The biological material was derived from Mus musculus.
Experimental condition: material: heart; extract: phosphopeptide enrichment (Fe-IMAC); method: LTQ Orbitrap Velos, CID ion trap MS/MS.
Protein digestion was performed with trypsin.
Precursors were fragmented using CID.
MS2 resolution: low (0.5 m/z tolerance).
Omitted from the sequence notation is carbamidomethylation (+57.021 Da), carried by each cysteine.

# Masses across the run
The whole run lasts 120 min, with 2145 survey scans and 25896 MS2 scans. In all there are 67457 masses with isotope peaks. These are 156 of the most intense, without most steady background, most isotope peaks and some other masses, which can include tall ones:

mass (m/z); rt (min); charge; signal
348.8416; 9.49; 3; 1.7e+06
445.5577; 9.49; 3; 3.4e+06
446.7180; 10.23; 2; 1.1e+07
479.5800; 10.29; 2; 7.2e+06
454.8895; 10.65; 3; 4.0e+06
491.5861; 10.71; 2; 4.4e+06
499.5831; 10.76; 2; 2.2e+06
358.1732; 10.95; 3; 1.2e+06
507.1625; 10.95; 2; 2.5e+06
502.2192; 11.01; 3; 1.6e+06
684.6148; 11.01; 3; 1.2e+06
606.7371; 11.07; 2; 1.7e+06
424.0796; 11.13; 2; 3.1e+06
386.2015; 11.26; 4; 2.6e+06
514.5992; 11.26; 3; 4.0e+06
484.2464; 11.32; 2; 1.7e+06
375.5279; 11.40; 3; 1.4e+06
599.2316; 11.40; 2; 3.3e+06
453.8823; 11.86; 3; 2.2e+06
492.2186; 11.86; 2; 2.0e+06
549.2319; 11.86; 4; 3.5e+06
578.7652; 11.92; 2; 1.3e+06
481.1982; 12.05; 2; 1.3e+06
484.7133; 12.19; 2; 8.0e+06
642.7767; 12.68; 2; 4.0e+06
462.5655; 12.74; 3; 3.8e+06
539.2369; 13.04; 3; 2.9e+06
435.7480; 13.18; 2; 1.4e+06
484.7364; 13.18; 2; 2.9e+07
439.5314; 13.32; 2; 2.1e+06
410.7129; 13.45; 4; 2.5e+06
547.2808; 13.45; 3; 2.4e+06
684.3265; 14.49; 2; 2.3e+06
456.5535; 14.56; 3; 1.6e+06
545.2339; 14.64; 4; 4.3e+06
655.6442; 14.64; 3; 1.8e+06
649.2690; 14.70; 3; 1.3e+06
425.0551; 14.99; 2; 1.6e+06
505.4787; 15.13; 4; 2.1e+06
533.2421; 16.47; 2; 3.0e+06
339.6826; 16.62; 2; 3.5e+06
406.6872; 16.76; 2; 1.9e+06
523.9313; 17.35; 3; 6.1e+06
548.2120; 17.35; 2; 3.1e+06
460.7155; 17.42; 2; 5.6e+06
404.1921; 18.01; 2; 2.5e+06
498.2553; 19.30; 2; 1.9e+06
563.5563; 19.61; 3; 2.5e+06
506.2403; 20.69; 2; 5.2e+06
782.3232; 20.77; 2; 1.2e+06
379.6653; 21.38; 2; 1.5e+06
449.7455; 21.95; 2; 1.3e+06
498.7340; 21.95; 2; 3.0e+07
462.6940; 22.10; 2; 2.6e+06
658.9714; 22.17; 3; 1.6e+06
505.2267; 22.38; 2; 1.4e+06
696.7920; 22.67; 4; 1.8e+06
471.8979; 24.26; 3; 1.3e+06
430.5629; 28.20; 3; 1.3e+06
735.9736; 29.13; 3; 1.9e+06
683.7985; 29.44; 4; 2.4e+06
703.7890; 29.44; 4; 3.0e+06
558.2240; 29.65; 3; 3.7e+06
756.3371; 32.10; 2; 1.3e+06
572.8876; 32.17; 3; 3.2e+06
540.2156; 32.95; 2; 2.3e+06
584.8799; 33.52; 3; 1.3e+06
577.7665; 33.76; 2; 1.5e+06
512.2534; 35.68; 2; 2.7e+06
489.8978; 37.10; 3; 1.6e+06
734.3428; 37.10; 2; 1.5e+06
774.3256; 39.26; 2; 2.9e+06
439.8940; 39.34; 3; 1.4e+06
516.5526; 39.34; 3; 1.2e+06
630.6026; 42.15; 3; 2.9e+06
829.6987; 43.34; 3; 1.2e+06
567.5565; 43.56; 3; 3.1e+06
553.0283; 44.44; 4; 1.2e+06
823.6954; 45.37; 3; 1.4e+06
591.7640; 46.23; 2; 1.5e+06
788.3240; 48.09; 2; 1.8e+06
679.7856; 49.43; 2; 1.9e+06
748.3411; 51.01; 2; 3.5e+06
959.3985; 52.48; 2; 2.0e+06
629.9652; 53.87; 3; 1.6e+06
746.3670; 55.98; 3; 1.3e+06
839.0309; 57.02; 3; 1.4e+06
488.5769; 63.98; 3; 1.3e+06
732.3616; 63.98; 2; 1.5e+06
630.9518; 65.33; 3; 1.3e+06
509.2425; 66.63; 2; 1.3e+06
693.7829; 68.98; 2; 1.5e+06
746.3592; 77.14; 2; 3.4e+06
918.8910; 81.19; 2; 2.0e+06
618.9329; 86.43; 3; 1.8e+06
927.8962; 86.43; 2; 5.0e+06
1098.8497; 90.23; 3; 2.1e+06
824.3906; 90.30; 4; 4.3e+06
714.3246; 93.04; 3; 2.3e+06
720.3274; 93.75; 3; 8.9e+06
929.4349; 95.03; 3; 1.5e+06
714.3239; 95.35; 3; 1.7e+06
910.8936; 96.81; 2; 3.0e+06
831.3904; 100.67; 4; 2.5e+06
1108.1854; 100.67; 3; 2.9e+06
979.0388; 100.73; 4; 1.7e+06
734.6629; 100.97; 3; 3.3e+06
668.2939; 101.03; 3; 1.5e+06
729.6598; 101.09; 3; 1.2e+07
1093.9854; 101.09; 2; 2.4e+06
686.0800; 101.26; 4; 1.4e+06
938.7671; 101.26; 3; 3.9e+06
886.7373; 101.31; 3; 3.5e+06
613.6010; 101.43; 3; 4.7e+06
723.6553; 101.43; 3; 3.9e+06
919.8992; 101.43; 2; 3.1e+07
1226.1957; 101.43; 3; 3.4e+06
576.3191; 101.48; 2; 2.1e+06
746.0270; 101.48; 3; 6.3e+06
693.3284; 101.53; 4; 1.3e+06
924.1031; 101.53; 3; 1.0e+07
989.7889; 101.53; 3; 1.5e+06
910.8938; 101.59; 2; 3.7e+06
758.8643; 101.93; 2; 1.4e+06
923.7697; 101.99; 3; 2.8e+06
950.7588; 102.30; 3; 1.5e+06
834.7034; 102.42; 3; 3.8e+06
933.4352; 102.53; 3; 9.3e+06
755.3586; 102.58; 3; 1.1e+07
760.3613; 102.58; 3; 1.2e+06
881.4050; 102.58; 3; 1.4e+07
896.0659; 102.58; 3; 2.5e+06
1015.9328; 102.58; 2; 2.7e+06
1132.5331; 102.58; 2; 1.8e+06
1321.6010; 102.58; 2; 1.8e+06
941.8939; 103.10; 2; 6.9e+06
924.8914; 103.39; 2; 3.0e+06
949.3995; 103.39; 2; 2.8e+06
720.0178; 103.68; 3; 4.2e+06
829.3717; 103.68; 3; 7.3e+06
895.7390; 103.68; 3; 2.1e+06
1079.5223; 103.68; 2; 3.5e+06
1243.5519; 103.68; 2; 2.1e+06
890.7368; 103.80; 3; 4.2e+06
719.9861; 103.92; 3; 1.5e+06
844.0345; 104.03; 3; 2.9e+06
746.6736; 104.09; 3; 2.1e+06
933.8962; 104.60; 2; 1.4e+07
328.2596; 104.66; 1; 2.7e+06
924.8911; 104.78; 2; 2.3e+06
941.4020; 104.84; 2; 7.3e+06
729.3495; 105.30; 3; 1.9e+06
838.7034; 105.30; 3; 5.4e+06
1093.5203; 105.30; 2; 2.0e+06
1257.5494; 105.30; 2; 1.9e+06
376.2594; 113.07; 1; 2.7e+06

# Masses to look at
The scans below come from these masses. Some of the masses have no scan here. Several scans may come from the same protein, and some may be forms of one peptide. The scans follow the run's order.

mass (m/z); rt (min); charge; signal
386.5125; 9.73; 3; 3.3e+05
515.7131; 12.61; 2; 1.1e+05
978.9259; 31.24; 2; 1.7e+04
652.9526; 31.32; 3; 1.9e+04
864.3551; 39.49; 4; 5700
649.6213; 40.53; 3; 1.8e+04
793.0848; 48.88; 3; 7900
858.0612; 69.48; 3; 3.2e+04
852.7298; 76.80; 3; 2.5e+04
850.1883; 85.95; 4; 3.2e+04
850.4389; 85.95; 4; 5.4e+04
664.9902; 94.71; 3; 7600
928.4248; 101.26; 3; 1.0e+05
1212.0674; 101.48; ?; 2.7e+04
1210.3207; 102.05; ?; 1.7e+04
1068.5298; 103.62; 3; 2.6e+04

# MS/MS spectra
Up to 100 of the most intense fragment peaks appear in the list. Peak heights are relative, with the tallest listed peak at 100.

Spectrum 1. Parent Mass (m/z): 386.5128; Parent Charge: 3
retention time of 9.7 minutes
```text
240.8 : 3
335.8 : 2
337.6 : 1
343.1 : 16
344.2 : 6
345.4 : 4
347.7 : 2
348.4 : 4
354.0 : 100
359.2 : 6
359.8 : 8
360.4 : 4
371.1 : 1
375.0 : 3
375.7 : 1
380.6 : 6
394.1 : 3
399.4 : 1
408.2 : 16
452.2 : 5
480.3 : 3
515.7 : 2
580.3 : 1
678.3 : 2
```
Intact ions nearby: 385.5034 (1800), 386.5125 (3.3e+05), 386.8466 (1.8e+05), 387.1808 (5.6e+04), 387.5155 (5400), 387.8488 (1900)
Call: GARS(ph)PEHPAR (0.90)
Ions assigned:
408.2	b7²⁺
343.1	y3
359.2	b7-H3PO4²⁺
380.6	precursor-H2O³⁺
452.2	b4
480.3	y4
240.8	y4²⁺
678.3	b6
580.3	b6-H3PO4

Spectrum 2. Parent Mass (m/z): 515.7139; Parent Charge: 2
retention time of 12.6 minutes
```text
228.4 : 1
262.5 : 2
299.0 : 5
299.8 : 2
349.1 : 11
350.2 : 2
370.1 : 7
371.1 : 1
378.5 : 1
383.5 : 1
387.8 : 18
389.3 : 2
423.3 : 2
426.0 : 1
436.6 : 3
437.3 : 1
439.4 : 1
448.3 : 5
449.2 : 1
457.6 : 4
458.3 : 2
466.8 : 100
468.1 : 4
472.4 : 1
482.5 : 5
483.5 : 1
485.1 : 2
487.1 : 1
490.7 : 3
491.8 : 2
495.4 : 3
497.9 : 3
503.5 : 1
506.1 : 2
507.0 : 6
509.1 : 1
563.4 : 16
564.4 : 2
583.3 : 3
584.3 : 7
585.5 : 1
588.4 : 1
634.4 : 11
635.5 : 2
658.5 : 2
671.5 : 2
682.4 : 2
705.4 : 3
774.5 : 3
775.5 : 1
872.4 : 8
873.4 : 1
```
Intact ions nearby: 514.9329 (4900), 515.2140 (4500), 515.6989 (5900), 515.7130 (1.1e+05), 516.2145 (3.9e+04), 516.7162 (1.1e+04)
Call: SAS(ph)AADVSSR (0.99)
Ions assigned:
466.8	precursor-H3PO4²⁺
387.8	y8-H3PO4²⁺
563.4	y5
634.4	y6
349.1	y3
872.4	y8
584.3	b7-H3PO4
370.1	b5-H3PO4
507.0	precursor-H2O²⁺
448.3	y4
774.5	y8-H3PO4
583.3	b6
705.4	y7
635.5	y6 13C
564.4	y5 13C
671.5	b8-H3PO4
423.3	y9-H3PO4²⁺
350.2	y3 13C
873.4	y8 13C
585.5	b7-H3PO4 13C
371.1	b5-H3PO4 13C
449.2	y4 13C
775.5	y8-H3PO4 13C

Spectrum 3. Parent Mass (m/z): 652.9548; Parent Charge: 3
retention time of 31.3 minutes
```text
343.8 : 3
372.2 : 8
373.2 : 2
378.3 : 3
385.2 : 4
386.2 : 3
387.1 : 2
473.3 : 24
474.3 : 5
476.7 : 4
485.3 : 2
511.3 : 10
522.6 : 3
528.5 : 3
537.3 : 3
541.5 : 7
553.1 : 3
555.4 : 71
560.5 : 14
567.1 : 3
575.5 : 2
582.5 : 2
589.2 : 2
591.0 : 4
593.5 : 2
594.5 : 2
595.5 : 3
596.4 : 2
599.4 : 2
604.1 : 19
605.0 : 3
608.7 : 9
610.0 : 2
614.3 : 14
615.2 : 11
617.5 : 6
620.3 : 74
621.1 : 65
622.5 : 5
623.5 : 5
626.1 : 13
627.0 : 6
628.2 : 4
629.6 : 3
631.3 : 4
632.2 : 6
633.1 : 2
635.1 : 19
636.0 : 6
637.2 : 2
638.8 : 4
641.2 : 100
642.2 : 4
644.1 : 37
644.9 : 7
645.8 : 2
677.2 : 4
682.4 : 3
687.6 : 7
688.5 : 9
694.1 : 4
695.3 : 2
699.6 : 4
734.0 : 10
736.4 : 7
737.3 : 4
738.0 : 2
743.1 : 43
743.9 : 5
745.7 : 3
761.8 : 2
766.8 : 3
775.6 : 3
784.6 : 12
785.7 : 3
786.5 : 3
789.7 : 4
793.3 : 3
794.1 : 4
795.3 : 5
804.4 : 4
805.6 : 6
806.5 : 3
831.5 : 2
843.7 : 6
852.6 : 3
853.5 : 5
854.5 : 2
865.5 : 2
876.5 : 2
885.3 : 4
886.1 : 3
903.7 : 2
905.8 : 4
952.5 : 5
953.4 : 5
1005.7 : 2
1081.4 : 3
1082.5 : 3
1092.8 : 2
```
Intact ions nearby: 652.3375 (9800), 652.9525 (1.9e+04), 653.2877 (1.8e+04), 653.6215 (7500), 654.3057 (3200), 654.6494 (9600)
Call: AES(ph)PETSAVESTQSTPQK (0.95)
Ions assigned:
620.3	precursor-H3PO4³⁺
743.1	b14²⁺
473.3	y4
635.1	b12²⁺
560.5	y5
626.1	b12-H2O²⁺
784.6	b15-H2O²⁺
734.0	b14-H2O²⁺
688.5	y6
372.2	y3
952.5	b9
474.3	y4 13C
1081.4	b10
1082.5	b10 13C
876.5	y8
373.2	y3 13C

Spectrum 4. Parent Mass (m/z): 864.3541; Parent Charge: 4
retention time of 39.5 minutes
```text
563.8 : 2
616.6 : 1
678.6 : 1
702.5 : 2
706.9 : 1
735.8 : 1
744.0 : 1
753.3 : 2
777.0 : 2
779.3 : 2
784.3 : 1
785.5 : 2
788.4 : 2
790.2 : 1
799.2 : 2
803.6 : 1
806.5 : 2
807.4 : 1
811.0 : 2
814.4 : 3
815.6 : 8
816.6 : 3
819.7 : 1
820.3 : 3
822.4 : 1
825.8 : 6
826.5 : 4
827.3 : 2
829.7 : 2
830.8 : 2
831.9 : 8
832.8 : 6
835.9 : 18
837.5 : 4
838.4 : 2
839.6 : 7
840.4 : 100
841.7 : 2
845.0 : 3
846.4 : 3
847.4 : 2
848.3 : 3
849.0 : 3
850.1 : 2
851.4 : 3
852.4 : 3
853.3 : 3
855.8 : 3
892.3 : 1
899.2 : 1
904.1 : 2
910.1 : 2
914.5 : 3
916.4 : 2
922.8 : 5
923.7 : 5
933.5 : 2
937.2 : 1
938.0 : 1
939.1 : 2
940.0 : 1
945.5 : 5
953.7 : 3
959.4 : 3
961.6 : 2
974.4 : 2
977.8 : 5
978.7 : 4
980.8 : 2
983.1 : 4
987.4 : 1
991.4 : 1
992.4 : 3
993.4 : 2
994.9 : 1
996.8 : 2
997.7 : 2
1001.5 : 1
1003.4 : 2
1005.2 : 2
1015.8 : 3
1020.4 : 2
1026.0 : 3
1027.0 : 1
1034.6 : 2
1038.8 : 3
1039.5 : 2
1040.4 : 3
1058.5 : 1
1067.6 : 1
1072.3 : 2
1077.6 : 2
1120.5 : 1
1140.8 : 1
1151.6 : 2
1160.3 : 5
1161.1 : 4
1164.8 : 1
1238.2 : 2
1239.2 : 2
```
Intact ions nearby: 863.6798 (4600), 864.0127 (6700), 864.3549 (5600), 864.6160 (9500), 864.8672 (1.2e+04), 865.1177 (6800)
Call: not identified

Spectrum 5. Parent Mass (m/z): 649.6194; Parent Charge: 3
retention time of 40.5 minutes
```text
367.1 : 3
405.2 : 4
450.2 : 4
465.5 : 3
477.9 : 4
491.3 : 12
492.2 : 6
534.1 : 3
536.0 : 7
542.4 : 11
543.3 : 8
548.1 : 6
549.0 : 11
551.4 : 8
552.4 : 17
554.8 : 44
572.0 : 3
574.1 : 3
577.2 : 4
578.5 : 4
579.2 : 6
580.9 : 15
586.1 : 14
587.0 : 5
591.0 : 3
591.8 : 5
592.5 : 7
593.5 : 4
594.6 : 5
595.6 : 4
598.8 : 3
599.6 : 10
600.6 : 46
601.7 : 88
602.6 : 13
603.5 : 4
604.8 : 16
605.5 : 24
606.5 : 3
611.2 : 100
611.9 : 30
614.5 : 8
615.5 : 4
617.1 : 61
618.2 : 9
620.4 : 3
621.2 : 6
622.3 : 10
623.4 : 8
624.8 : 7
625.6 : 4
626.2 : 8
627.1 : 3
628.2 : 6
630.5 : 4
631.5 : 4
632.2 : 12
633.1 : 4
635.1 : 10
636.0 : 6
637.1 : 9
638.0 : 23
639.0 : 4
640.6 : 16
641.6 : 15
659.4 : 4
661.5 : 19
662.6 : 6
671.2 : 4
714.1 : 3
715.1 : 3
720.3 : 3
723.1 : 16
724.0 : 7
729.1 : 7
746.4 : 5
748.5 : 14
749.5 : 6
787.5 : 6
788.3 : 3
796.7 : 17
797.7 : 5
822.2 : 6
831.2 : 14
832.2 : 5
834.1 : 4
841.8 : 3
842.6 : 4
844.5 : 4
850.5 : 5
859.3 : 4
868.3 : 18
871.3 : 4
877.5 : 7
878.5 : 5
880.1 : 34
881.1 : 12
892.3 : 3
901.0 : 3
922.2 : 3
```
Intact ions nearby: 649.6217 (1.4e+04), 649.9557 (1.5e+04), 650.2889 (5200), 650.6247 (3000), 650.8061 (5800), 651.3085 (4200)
Call: STS(ph)FRQGPEESGLGEGTK (0.80); alternatively S(ph)TSFRQGPEESGLGEGTK (0.15); alternatively ST(ph)SFRQGPEESGLGEGTK (0.05)
Too few site-determining ions to place the modification firmly.
Ions assigned, taking the likeliest candidate:
617.1	precursor-H3PO4³⁺
600.6	b10²⁺
880.1	y16²⁺
661.5	y7
552.4	y11²⁺
796.7	y15²⁺
723.1	y14²⁺
580.9	y12²⁺
748.5	y8
831.2	y16-H3PO4²⁺
491.3	y5
877.5	y9
662.6	y7 13C
749.5	y8 13C
746.4	b7-H3PO4
878.5	y9 13C
844.5	b7
659.4	b5

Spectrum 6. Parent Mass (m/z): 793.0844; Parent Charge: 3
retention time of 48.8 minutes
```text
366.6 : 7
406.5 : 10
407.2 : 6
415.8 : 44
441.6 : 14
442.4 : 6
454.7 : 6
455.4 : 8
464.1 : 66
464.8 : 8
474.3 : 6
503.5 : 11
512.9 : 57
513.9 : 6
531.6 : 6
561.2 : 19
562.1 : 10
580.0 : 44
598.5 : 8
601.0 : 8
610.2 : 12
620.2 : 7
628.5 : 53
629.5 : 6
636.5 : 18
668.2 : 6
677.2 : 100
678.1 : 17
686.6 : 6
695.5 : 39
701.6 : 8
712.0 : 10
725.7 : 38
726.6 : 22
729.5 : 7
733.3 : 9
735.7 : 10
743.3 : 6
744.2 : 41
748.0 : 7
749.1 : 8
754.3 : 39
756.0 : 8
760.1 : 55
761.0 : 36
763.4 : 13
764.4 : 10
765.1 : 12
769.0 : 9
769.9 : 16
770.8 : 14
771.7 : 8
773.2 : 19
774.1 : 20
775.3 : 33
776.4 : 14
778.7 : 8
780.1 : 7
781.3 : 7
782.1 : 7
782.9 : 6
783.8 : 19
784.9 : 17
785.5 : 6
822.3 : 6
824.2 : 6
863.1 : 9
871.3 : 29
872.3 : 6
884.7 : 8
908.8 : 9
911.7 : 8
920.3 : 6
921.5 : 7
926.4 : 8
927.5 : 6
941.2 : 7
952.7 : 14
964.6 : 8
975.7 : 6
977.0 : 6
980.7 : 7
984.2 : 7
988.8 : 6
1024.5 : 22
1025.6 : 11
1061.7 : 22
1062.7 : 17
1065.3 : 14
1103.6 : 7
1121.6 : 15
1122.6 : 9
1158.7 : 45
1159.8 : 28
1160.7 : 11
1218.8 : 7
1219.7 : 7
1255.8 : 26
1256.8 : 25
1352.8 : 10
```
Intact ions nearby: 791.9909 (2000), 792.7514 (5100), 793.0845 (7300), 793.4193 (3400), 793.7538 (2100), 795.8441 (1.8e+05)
Call: AATS(ph)PKPPPPPPPPPAPPKPETK picked at isotope +1 (0.85); alternatively AAT(ph)SPKPPPPPPPPPAPPKPETK picked at isotope +1 (0.10)
Too few site-determining ions to place the modification firmly.
Ions assigned, taking the likeliest candidate:
677.2	y13²⁺
464.1	b10-H3PO4²⁺
760.1	precursor-H3PO4³⁺
628.5	y12²⁺
1158.7	y11
580.0	y11²⁺
744.2	b22³⁺
725.7	y14²⁺
871.3	y17²⁺
1159.8	y11 13C
1255.8	y12
1256.8	y12 13C
1024.5	b10
1061.7	y10
774.1	y15²⁺
561.2	b12-H3PO4²⁺ or b11²⁺
636.5	b6
1062.7	y10 13C
1121.6	b11
1065.3	b21²⁺
610.2	b12²⁺
1025.6	b10 13C
712.0	y20³⁺
1352.8	y13
733.3	b7
1122.6	b11 13C
601.0	b12-H2O²⁺
964.6	y9
1218.8	b12
474.3	y4

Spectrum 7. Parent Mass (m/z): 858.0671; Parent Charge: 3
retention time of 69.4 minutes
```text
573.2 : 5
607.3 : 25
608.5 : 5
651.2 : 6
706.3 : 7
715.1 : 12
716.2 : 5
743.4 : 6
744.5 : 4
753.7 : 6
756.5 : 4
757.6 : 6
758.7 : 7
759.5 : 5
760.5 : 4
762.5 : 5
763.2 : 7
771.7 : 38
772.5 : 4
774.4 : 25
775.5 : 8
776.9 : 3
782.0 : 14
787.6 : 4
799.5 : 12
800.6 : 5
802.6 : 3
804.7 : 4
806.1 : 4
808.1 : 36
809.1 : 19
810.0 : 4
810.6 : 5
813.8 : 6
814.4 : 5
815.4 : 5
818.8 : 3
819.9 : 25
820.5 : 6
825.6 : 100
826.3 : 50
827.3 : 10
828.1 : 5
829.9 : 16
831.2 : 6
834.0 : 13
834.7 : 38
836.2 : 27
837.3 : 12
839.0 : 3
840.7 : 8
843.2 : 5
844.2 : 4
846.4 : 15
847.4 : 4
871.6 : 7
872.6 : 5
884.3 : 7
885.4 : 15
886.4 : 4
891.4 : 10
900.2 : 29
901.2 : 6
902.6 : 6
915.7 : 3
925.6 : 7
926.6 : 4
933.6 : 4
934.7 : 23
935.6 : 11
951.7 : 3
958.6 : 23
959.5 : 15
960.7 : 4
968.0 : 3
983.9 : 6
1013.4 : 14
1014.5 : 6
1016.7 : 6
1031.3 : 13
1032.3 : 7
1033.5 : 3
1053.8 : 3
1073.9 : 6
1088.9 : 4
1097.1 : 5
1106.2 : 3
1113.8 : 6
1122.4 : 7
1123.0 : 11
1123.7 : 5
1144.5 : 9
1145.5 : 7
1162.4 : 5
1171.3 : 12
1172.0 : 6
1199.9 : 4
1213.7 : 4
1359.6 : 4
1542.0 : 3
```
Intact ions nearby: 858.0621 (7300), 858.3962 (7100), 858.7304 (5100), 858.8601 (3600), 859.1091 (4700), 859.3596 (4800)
Call: TARPFGIQSPGTSQIEQS(ph)PMM(ox)GR (0.50); alternatively TARPFGIQSPGTSQIEQS(ph)PM(ox)MGR (0.40)
Too few site-determining ions to place the modification firmly.
Ions assigned, taking the likeliest candidate:
825.6	precursor-H3PO4³⁺
771.7	b15²⁺
808.1	y14²⁺
900.2	b17²⁺
836.2	b16²⁺
774.4	y6
607.3	y5
934.7	b18-H3PO4²⁺
958.6	b9
885.4	y7-NH3
959.5	b9 13C
1013.4	y8-H2O
1031.3	y8
715.1	b14²⁺
1171.3	b21²⁺
1144.5	y9
775.5	y6 13C
871.6	b8
1032.3	y8 13C
1145.5	y9 13C
743.4	b7
608.5	y5 13C
1213.7	b12
886.4	y7-NH3 13C
1359.6	y11
933.6	y8-H3PO4
1542.0	b15

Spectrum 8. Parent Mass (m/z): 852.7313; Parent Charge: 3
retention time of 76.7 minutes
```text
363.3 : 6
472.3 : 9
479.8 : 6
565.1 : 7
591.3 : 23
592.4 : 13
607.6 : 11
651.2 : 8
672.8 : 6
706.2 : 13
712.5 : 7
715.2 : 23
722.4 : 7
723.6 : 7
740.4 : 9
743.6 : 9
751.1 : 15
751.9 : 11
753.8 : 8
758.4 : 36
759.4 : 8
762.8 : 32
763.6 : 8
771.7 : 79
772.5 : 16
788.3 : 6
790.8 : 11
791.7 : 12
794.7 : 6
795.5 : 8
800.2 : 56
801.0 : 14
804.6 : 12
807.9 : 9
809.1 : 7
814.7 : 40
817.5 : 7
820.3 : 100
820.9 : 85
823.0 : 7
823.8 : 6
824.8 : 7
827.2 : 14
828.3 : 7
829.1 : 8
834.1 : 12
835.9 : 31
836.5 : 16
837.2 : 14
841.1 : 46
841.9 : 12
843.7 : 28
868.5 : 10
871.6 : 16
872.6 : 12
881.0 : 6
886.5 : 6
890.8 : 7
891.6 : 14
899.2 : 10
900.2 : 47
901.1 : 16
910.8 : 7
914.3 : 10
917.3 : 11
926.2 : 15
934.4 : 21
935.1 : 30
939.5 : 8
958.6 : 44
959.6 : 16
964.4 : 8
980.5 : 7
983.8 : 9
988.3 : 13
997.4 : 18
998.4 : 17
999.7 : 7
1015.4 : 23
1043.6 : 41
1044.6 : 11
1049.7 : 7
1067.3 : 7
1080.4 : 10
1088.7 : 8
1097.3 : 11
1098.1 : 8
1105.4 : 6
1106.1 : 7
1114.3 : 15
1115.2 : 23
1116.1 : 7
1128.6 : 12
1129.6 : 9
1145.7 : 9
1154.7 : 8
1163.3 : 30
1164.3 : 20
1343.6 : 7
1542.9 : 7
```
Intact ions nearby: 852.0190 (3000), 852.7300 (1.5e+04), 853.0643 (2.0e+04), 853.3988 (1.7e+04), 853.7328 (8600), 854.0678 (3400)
Call: TARPFGIQSPGTSQIEQS(ph)PMMGR (0.99)
Ions assigned:
820.3	precursor-H3PO4³⁺
771.7	b15²⁺
800.2	y14²⁺
900.2	b17²⁺
958.6	b9
758.4	y6
835.9	b16²⁺
1163.3	b21²⁺
843.7	y15²⁺
1015.4	y8
591.3	y5
715.2	b14²⁺
997.4	y8-H2O
871.6	b8
959.6	b9 13C
1114.3	b21-H3PO4²⁺ or y20²⁺
827.2	b16-H2O²⁺
706.2	b14-H2O²⁺
1128.6	y9
607.6	b12²⁺
740.4	y6-H2O
743.6	b7
1129.6	y9 13C
651.2	b13²⁺
759.4	y6 13C
1088.7	b20-H2O²⁺
1343.6	y11
886.5	y7
363.3	y3
479.8	b9²⁺
788.3	y7-H3PO4

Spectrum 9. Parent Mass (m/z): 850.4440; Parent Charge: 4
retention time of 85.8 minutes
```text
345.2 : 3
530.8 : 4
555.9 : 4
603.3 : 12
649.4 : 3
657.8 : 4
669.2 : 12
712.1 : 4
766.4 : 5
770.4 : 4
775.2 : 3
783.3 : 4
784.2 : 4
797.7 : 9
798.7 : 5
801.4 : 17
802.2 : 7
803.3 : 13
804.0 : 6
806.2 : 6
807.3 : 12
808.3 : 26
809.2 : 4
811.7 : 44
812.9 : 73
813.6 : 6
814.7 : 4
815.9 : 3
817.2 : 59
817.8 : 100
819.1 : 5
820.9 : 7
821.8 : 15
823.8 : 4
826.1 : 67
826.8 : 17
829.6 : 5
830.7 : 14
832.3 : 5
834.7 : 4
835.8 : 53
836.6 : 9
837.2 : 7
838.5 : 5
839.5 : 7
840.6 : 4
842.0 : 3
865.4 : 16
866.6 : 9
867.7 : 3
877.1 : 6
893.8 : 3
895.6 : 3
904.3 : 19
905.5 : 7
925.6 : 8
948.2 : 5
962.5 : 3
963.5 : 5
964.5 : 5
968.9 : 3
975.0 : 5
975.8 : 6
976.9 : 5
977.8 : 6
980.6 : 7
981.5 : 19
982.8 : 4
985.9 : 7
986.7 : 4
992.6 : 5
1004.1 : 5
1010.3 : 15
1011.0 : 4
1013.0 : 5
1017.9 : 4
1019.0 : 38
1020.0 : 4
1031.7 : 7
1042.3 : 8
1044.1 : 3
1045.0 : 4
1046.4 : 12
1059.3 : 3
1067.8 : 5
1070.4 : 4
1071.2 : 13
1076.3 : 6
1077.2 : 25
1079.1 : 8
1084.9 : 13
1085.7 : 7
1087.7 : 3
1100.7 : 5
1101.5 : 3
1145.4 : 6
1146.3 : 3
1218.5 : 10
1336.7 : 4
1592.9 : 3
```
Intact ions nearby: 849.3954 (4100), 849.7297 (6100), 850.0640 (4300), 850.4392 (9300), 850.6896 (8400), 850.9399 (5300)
Call: VASLS(ph)PARTPPASLYHGYLPENGVLRPEPTK picked at isotope +1 (0.60); alternatively VAS(ph)LSPARTPPASLYHGYLPENGVLRPEPTK picked at isotope +1 (0.15); alternatively VAS(ph)LSPARTPPASLYHGYLPEN(deam)GVLRPEPTK (0.10)
Ions assigned, taking the likeliest candidate:
812.9	y22³⁺
826.1	precursor-H3PO4⁴⁺
835.8	y15²⁺
1019.0	b28³⁺
904.3	y16²⁺
801.4	b22³⁺
826.8	y15-H2O²⁺ or y15-NH3²⁺
1010.3	y27³⁺
1084.9	b30³⁺
807.3	y14²⁺
669.2	y12²⁺
603.3	y16³⁺
1218.5	y22²⁺
963.5	b9
975.0	b18²⁺
1336.7	y12
982.8	b19-H3PO4²⁺
962.5	b10-H3PO4
345.2	y3

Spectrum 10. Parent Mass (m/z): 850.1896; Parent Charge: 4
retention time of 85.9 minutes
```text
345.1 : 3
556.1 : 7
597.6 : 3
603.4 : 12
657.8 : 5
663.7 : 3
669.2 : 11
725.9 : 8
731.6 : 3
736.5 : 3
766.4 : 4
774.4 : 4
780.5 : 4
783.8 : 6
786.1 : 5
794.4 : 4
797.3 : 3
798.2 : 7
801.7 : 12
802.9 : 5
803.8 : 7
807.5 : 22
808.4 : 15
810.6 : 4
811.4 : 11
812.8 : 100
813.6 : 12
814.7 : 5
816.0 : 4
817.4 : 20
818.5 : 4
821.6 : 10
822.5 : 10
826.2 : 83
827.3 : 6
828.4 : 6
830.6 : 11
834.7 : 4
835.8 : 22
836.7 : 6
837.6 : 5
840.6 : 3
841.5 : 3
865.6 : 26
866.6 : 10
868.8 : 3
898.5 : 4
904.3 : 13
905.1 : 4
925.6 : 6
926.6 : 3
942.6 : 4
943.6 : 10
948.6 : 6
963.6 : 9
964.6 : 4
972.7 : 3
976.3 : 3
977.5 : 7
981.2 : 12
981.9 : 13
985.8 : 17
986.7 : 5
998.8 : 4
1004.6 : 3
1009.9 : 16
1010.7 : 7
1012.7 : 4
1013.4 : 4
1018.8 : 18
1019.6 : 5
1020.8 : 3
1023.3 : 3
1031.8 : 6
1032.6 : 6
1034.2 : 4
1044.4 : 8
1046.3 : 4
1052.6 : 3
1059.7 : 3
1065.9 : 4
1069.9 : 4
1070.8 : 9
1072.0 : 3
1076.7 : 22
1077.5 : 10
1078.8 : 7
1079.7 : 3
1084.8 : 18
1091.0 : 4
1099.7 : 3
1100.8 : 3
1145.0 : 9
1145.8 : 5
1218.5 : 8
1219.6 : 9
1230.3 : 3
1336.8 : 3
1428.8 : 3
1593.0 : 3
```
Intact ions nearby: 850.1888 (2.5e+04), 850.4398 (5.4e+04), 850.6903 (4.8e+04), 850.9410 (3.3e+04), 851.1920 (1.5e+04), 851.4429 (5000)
Call: VASLS(ph)PARTPPASLYHGYLPENGVLRPEPTK (0.65); alternatively VAS(ph)LSPARTPPASLYHGYLPENGVLRPEPTK (0.20); alternatively VASLSPARTPPAS(ph)LYHGYLPENGVLRPEPTK (0.10); alternatively VASLSPART(ph)PPASLYHGYLPENGVLRPEPTK (0.05)
Too few site-determining ions to place the modification firmly.
Ions assigned, taking the likeliest candidate:
812.8	y22³⁺
835.8	y15²⁺
1076.7	y29³⁺ or y19-H2O²⁺
1084.8	b30³⁺
1018.8	b28³⁺
985.8	y17²⁺
1009.9	y27³⁺
904.3	y16²⁺
603.4	y16³⁺
801.7	b22³⁺
669.2	y12²⁺
963.6	b9
1145.0	b21²⁺
964.6	b9 13C
345.1	y3
1428.8	b14
840.6	y7
1336.8	y12

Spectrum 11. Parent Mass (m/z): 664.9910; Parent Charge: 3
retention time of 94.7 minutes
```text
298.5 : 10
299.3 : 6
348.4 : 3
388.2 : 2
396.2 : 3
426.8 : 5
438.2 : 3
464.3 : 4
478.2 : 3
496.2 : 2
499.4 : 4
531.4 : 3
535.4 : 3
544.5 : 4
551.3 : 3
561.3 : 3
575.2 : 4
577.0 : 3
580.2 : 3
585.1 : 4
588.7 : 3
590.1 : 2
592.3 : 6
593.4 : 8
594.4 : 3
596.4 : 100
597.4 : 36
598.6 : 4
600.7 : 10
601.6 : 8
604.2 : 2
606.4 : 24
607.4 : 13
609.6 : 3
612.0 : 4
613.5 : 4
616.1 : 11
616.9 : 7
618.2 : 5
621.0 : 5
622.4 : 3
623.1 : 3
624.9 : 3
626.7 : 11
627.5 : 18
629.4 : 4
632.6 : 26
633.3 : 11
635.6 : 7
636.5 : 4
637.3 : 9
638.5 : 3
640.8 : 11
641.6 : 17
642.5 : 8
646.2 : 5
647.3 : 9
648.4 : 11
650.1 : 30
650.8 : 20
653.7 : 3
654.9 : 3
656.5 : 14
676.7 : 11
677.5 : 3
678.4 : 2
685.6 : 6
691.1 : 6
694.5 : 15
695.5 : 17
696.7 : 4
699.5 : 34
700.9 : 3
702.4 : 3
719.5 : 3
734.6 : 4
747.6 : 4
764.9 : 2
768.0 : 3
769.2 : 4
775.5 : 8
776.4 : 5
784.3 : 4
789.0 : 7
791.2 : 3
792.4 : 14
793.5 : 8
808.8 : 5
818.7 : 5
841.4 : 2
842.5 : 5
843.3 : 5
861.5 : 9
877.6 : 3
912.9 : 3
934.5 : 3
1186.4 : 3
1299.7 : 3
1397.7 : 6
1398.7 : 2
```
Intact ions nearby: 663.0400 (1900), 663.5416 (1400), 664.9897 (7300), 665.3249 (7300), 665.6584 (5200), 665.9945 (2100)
Call: AAS(ph)PAKPSS(ph)LDLVPNLPR (0.65); alternatively AAS(ph)PAKPS(ph)SLDLVPNLPR (0.35)
Too few site-determining ions to place the modification firmly.
Ions assigned, taking the likeliest candidate:
596.4	y5
597.4	y5 13C
699.5	b13²⁺
650.1	b12²⁺
632.6	precursor-H3PO4³⁺
606.4	b6
641.6	y17³⁺ or b12-NH3²⁺
695.5	y6
694.5	y12²⁺
640.8	b12-H2O²⁺
600.7	b12-H3PO4²⁺
1397.7	b13
842.5	y15²⁺
544.5	b11-H3PO4²⁺
696.7	y6 13C
499.4	y4
478.2	b5
1299.7	b13-H3PO4
1398.7	b13 13C

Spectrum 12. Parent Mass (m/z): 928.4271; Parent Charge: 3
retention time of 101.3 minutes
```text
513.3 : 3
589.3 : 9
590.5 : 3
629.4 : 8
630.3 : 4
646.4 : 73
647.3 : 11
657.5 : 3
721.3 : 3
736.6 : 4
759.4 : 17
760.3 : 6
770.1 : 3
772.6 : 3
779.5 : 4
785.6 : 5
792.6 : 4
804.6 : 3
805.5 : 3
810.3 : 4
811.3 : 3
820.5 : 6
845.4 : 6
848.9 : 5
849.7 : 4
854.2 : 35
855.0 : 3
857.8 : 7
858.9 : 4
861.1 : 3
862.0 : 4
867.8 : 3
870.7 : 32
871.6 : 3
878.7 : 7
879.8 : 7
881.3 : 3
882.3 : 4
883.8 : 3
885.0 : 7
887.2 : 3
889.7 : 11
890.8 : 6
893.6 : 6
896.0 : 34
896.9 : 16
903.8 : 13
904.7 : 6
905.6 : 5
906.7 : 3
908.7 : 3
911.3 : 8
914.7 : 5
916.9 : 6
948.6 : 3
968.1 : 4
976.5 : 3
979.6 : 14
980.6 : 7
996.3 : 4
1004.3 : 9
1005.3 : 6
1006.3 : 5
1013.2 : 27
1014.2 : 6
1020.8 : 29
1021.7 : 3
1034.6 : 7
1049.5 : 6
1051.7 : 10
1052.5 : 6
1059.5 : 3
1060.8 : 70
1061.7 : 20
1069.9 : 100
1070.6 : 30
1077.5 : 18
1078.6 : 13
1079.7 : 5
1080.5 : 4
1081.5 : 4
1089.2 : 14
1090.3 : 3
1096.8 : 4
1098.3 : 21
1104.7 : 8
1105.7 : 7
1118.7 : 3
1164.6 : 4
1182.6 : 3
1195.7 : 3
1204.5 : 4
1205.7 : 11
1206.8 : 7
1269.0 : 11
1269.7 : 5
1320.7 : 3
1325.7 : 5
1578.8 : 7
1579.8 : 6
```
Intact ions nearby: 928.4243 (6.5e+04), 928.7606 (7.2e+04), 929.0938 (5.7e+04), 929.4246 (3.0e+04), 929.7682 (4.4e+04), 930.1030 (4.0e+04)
Call: T(ph)PSLLEQEVKPSTELEYLGPDEND (0.75); alternatively TPS(ph)LLEQEVKPSTELEYLGPDEND (0.20)
Too few site-determining ions to place the modification firmly.
Ions assigned, taking the likeliest candidate:
1069.9	b18²⁺
646.4	y6
1060.8	b18-H2O²⁺
854.2	y15²⁺
896.0	precursor-H3PO4³⁺
1020.8	b18-H3PO4²⁺
1013.2	b17²⁺
1098.3	b19²⁺
1077.5	b9
759.4	y7
1089.2	b19-H2O²⁺
979.6	b9-H3PO4
1078.6	b9 13C
903.8	y16²⁺
1269.0	b22²⁺
1205.7	b10
647.3	y6 13C
1051.7	y9
1004.3	b17-H2O²⁺
589.3	y5
629.4	y6-NH3
1578.8	y14
980.6	b9-H3PO4 13C
1206.8	b10 13C
1052.5	y9 13C
1579.8	y14 13C
760.3	y7 13C
1325.7	b23²⁺
968.1	y17²⁺
630.3	y6-NH3 13C
1164.6	y10
590.5	y5 13C
1059.5	b9-H2O

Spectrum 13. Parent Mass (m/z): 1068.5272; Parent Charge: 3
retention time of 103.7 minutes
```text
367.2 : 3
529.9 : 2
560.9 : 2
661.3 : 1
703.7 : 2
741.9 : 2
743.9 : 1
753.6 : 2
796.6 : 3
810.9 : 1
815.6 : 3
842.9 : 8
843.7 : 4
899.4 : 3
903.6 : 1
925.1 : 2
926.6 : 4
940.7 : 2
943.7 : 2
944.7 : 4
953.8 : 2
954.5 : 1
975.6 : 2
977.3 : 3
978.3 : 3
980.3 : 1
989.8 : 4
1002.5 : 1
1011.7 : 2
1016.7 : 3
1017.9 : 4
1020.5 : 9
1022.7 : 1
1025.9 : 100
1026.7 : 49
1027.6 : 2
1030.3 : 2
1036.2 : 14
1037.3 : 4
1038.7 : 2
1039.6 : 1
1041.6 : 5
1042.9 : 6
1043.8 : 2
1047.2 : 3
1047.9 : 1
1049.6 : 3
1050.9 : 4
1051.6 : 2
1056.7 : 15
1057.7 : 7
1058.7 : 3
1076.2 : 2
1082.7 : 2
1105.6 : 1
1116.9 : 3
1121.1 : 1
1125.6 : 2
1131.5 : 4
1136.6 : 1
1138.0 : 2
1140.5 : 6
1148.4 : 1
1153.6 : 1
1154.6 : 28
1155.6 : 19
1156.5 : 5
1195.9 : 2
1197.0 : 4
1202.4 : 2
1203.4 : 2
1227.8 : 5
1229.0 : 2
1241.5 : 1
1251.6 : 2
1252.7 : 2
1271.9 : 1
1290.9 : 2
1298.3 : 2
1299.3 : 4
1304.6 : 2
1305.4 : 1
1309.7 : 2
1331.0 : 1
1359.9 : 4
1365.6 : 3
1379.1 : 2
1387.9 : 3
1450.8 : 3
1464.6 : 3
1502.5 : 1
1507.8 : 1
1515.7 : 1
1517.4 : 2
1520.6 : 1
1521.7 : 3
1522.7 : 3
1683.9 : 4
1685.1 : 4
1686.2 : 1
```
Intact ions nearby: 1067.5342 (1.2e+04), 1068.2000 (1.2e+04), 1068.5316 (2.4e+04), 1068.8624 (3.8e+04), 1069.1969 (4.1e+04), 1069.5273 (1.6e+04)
Call: RVSSS(ph)SELDLPPGDPCEAGLLQLDVSLLR (0.25); alternatively RVSSSS(ph)ELDLPPGDPCEAGLLQLDVSLLR (0.25); alternatively RVS(ph)SSSELDLPPGDPCEAGLLQLDVSLLR (0.25); alternatively RVSS(ph)SSELDLPPGDPCEAGLLQLDVSLLR (0.25)
Too few site-determining ions to place the modification firmly.
Ions assigned, taking the likeliest candidate:
1025.9	y19²⁺ or b20-H3PO4²⁺
1154.6	b10
1155.6	b10 13C
1056.7	y9
1036.2	precursor-H3PO4³⁺
1057.7	y9 13C
1041.6	b9
1683.9	y15
815.6	y7
977.3	y18²⁺

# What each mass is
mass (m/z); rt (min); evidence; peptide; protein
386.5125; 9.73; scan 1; GARS(ph)PEHPAR; Myo18a
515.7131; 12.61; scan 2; SAS(ph)AADVSSR; Myo18a
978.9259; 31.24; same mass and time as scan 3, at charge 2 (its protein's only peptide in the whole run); AES(ph)PETSAVESTQSTPQK; Pds5b (rests on one peptide)
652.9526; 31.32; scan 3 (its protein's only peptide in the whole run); AES(ph)PETSAVESTQSTPQK; Pds5b (rests on one peptide)
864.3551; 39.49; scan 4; unknown; -
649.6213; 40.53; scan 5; STS(ph)FRQGPEESGLGEGTK (site uncertain); Myo18a
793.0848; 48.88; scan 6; AATS(ph)PKPPPPPPPPPAPPKPETK picked at isotope +1 (site uncertain); Myo18a
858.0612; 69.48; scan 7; TARPFGIQSPGTSQIEQS(ph)PMM(ox)GR (site uncertain); Synpo
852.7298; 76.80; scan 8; TARPFGIQSPGTSQIEQS(ph)PMMGR; Synpo
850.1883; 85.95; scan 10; VASLS(ph)PARTPPASLYHGYLPENGVLRPEPTK (site uncertain); Synpo
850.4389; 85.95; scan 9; VASLS(ph)PARTPPASLYHGYLPENGVLRPEPTK picked at isotope +1 (modification uncertain); Synpo
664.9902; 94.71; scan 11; AAS(ph)PAKPSS(ph)LDLVPNLPR (site uncertain); Synpo
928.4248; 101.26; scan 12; T(ph)PSLLEQEVKPSTELEYLGPDEND (site uncertain); Slc2a4
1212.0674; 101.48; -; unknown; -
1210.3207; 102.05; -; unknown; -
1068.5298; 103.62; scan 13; RVSSS(ph)SELDLPPGDPCEAGLLQLDVSLLR (site uncertain); Myo18a

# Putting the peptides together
- Scans 1, 2, 5, 6 and 13: 5 peptides of Unconventional myosin-XVIIIa (Myo18a, A0A4Y5WWJ7). These scans cover residues 122-131, 138-160, 697-714, 1032-1060 and 2276-2285 of its 2409 residues.
- Scans 7, 8, 9, 10 and 11: 3 peptides of Synaptopodin (Synpo, Q8CC35). These scans cover residues 471-493, 761-791 and 831-848 of its 929 residues.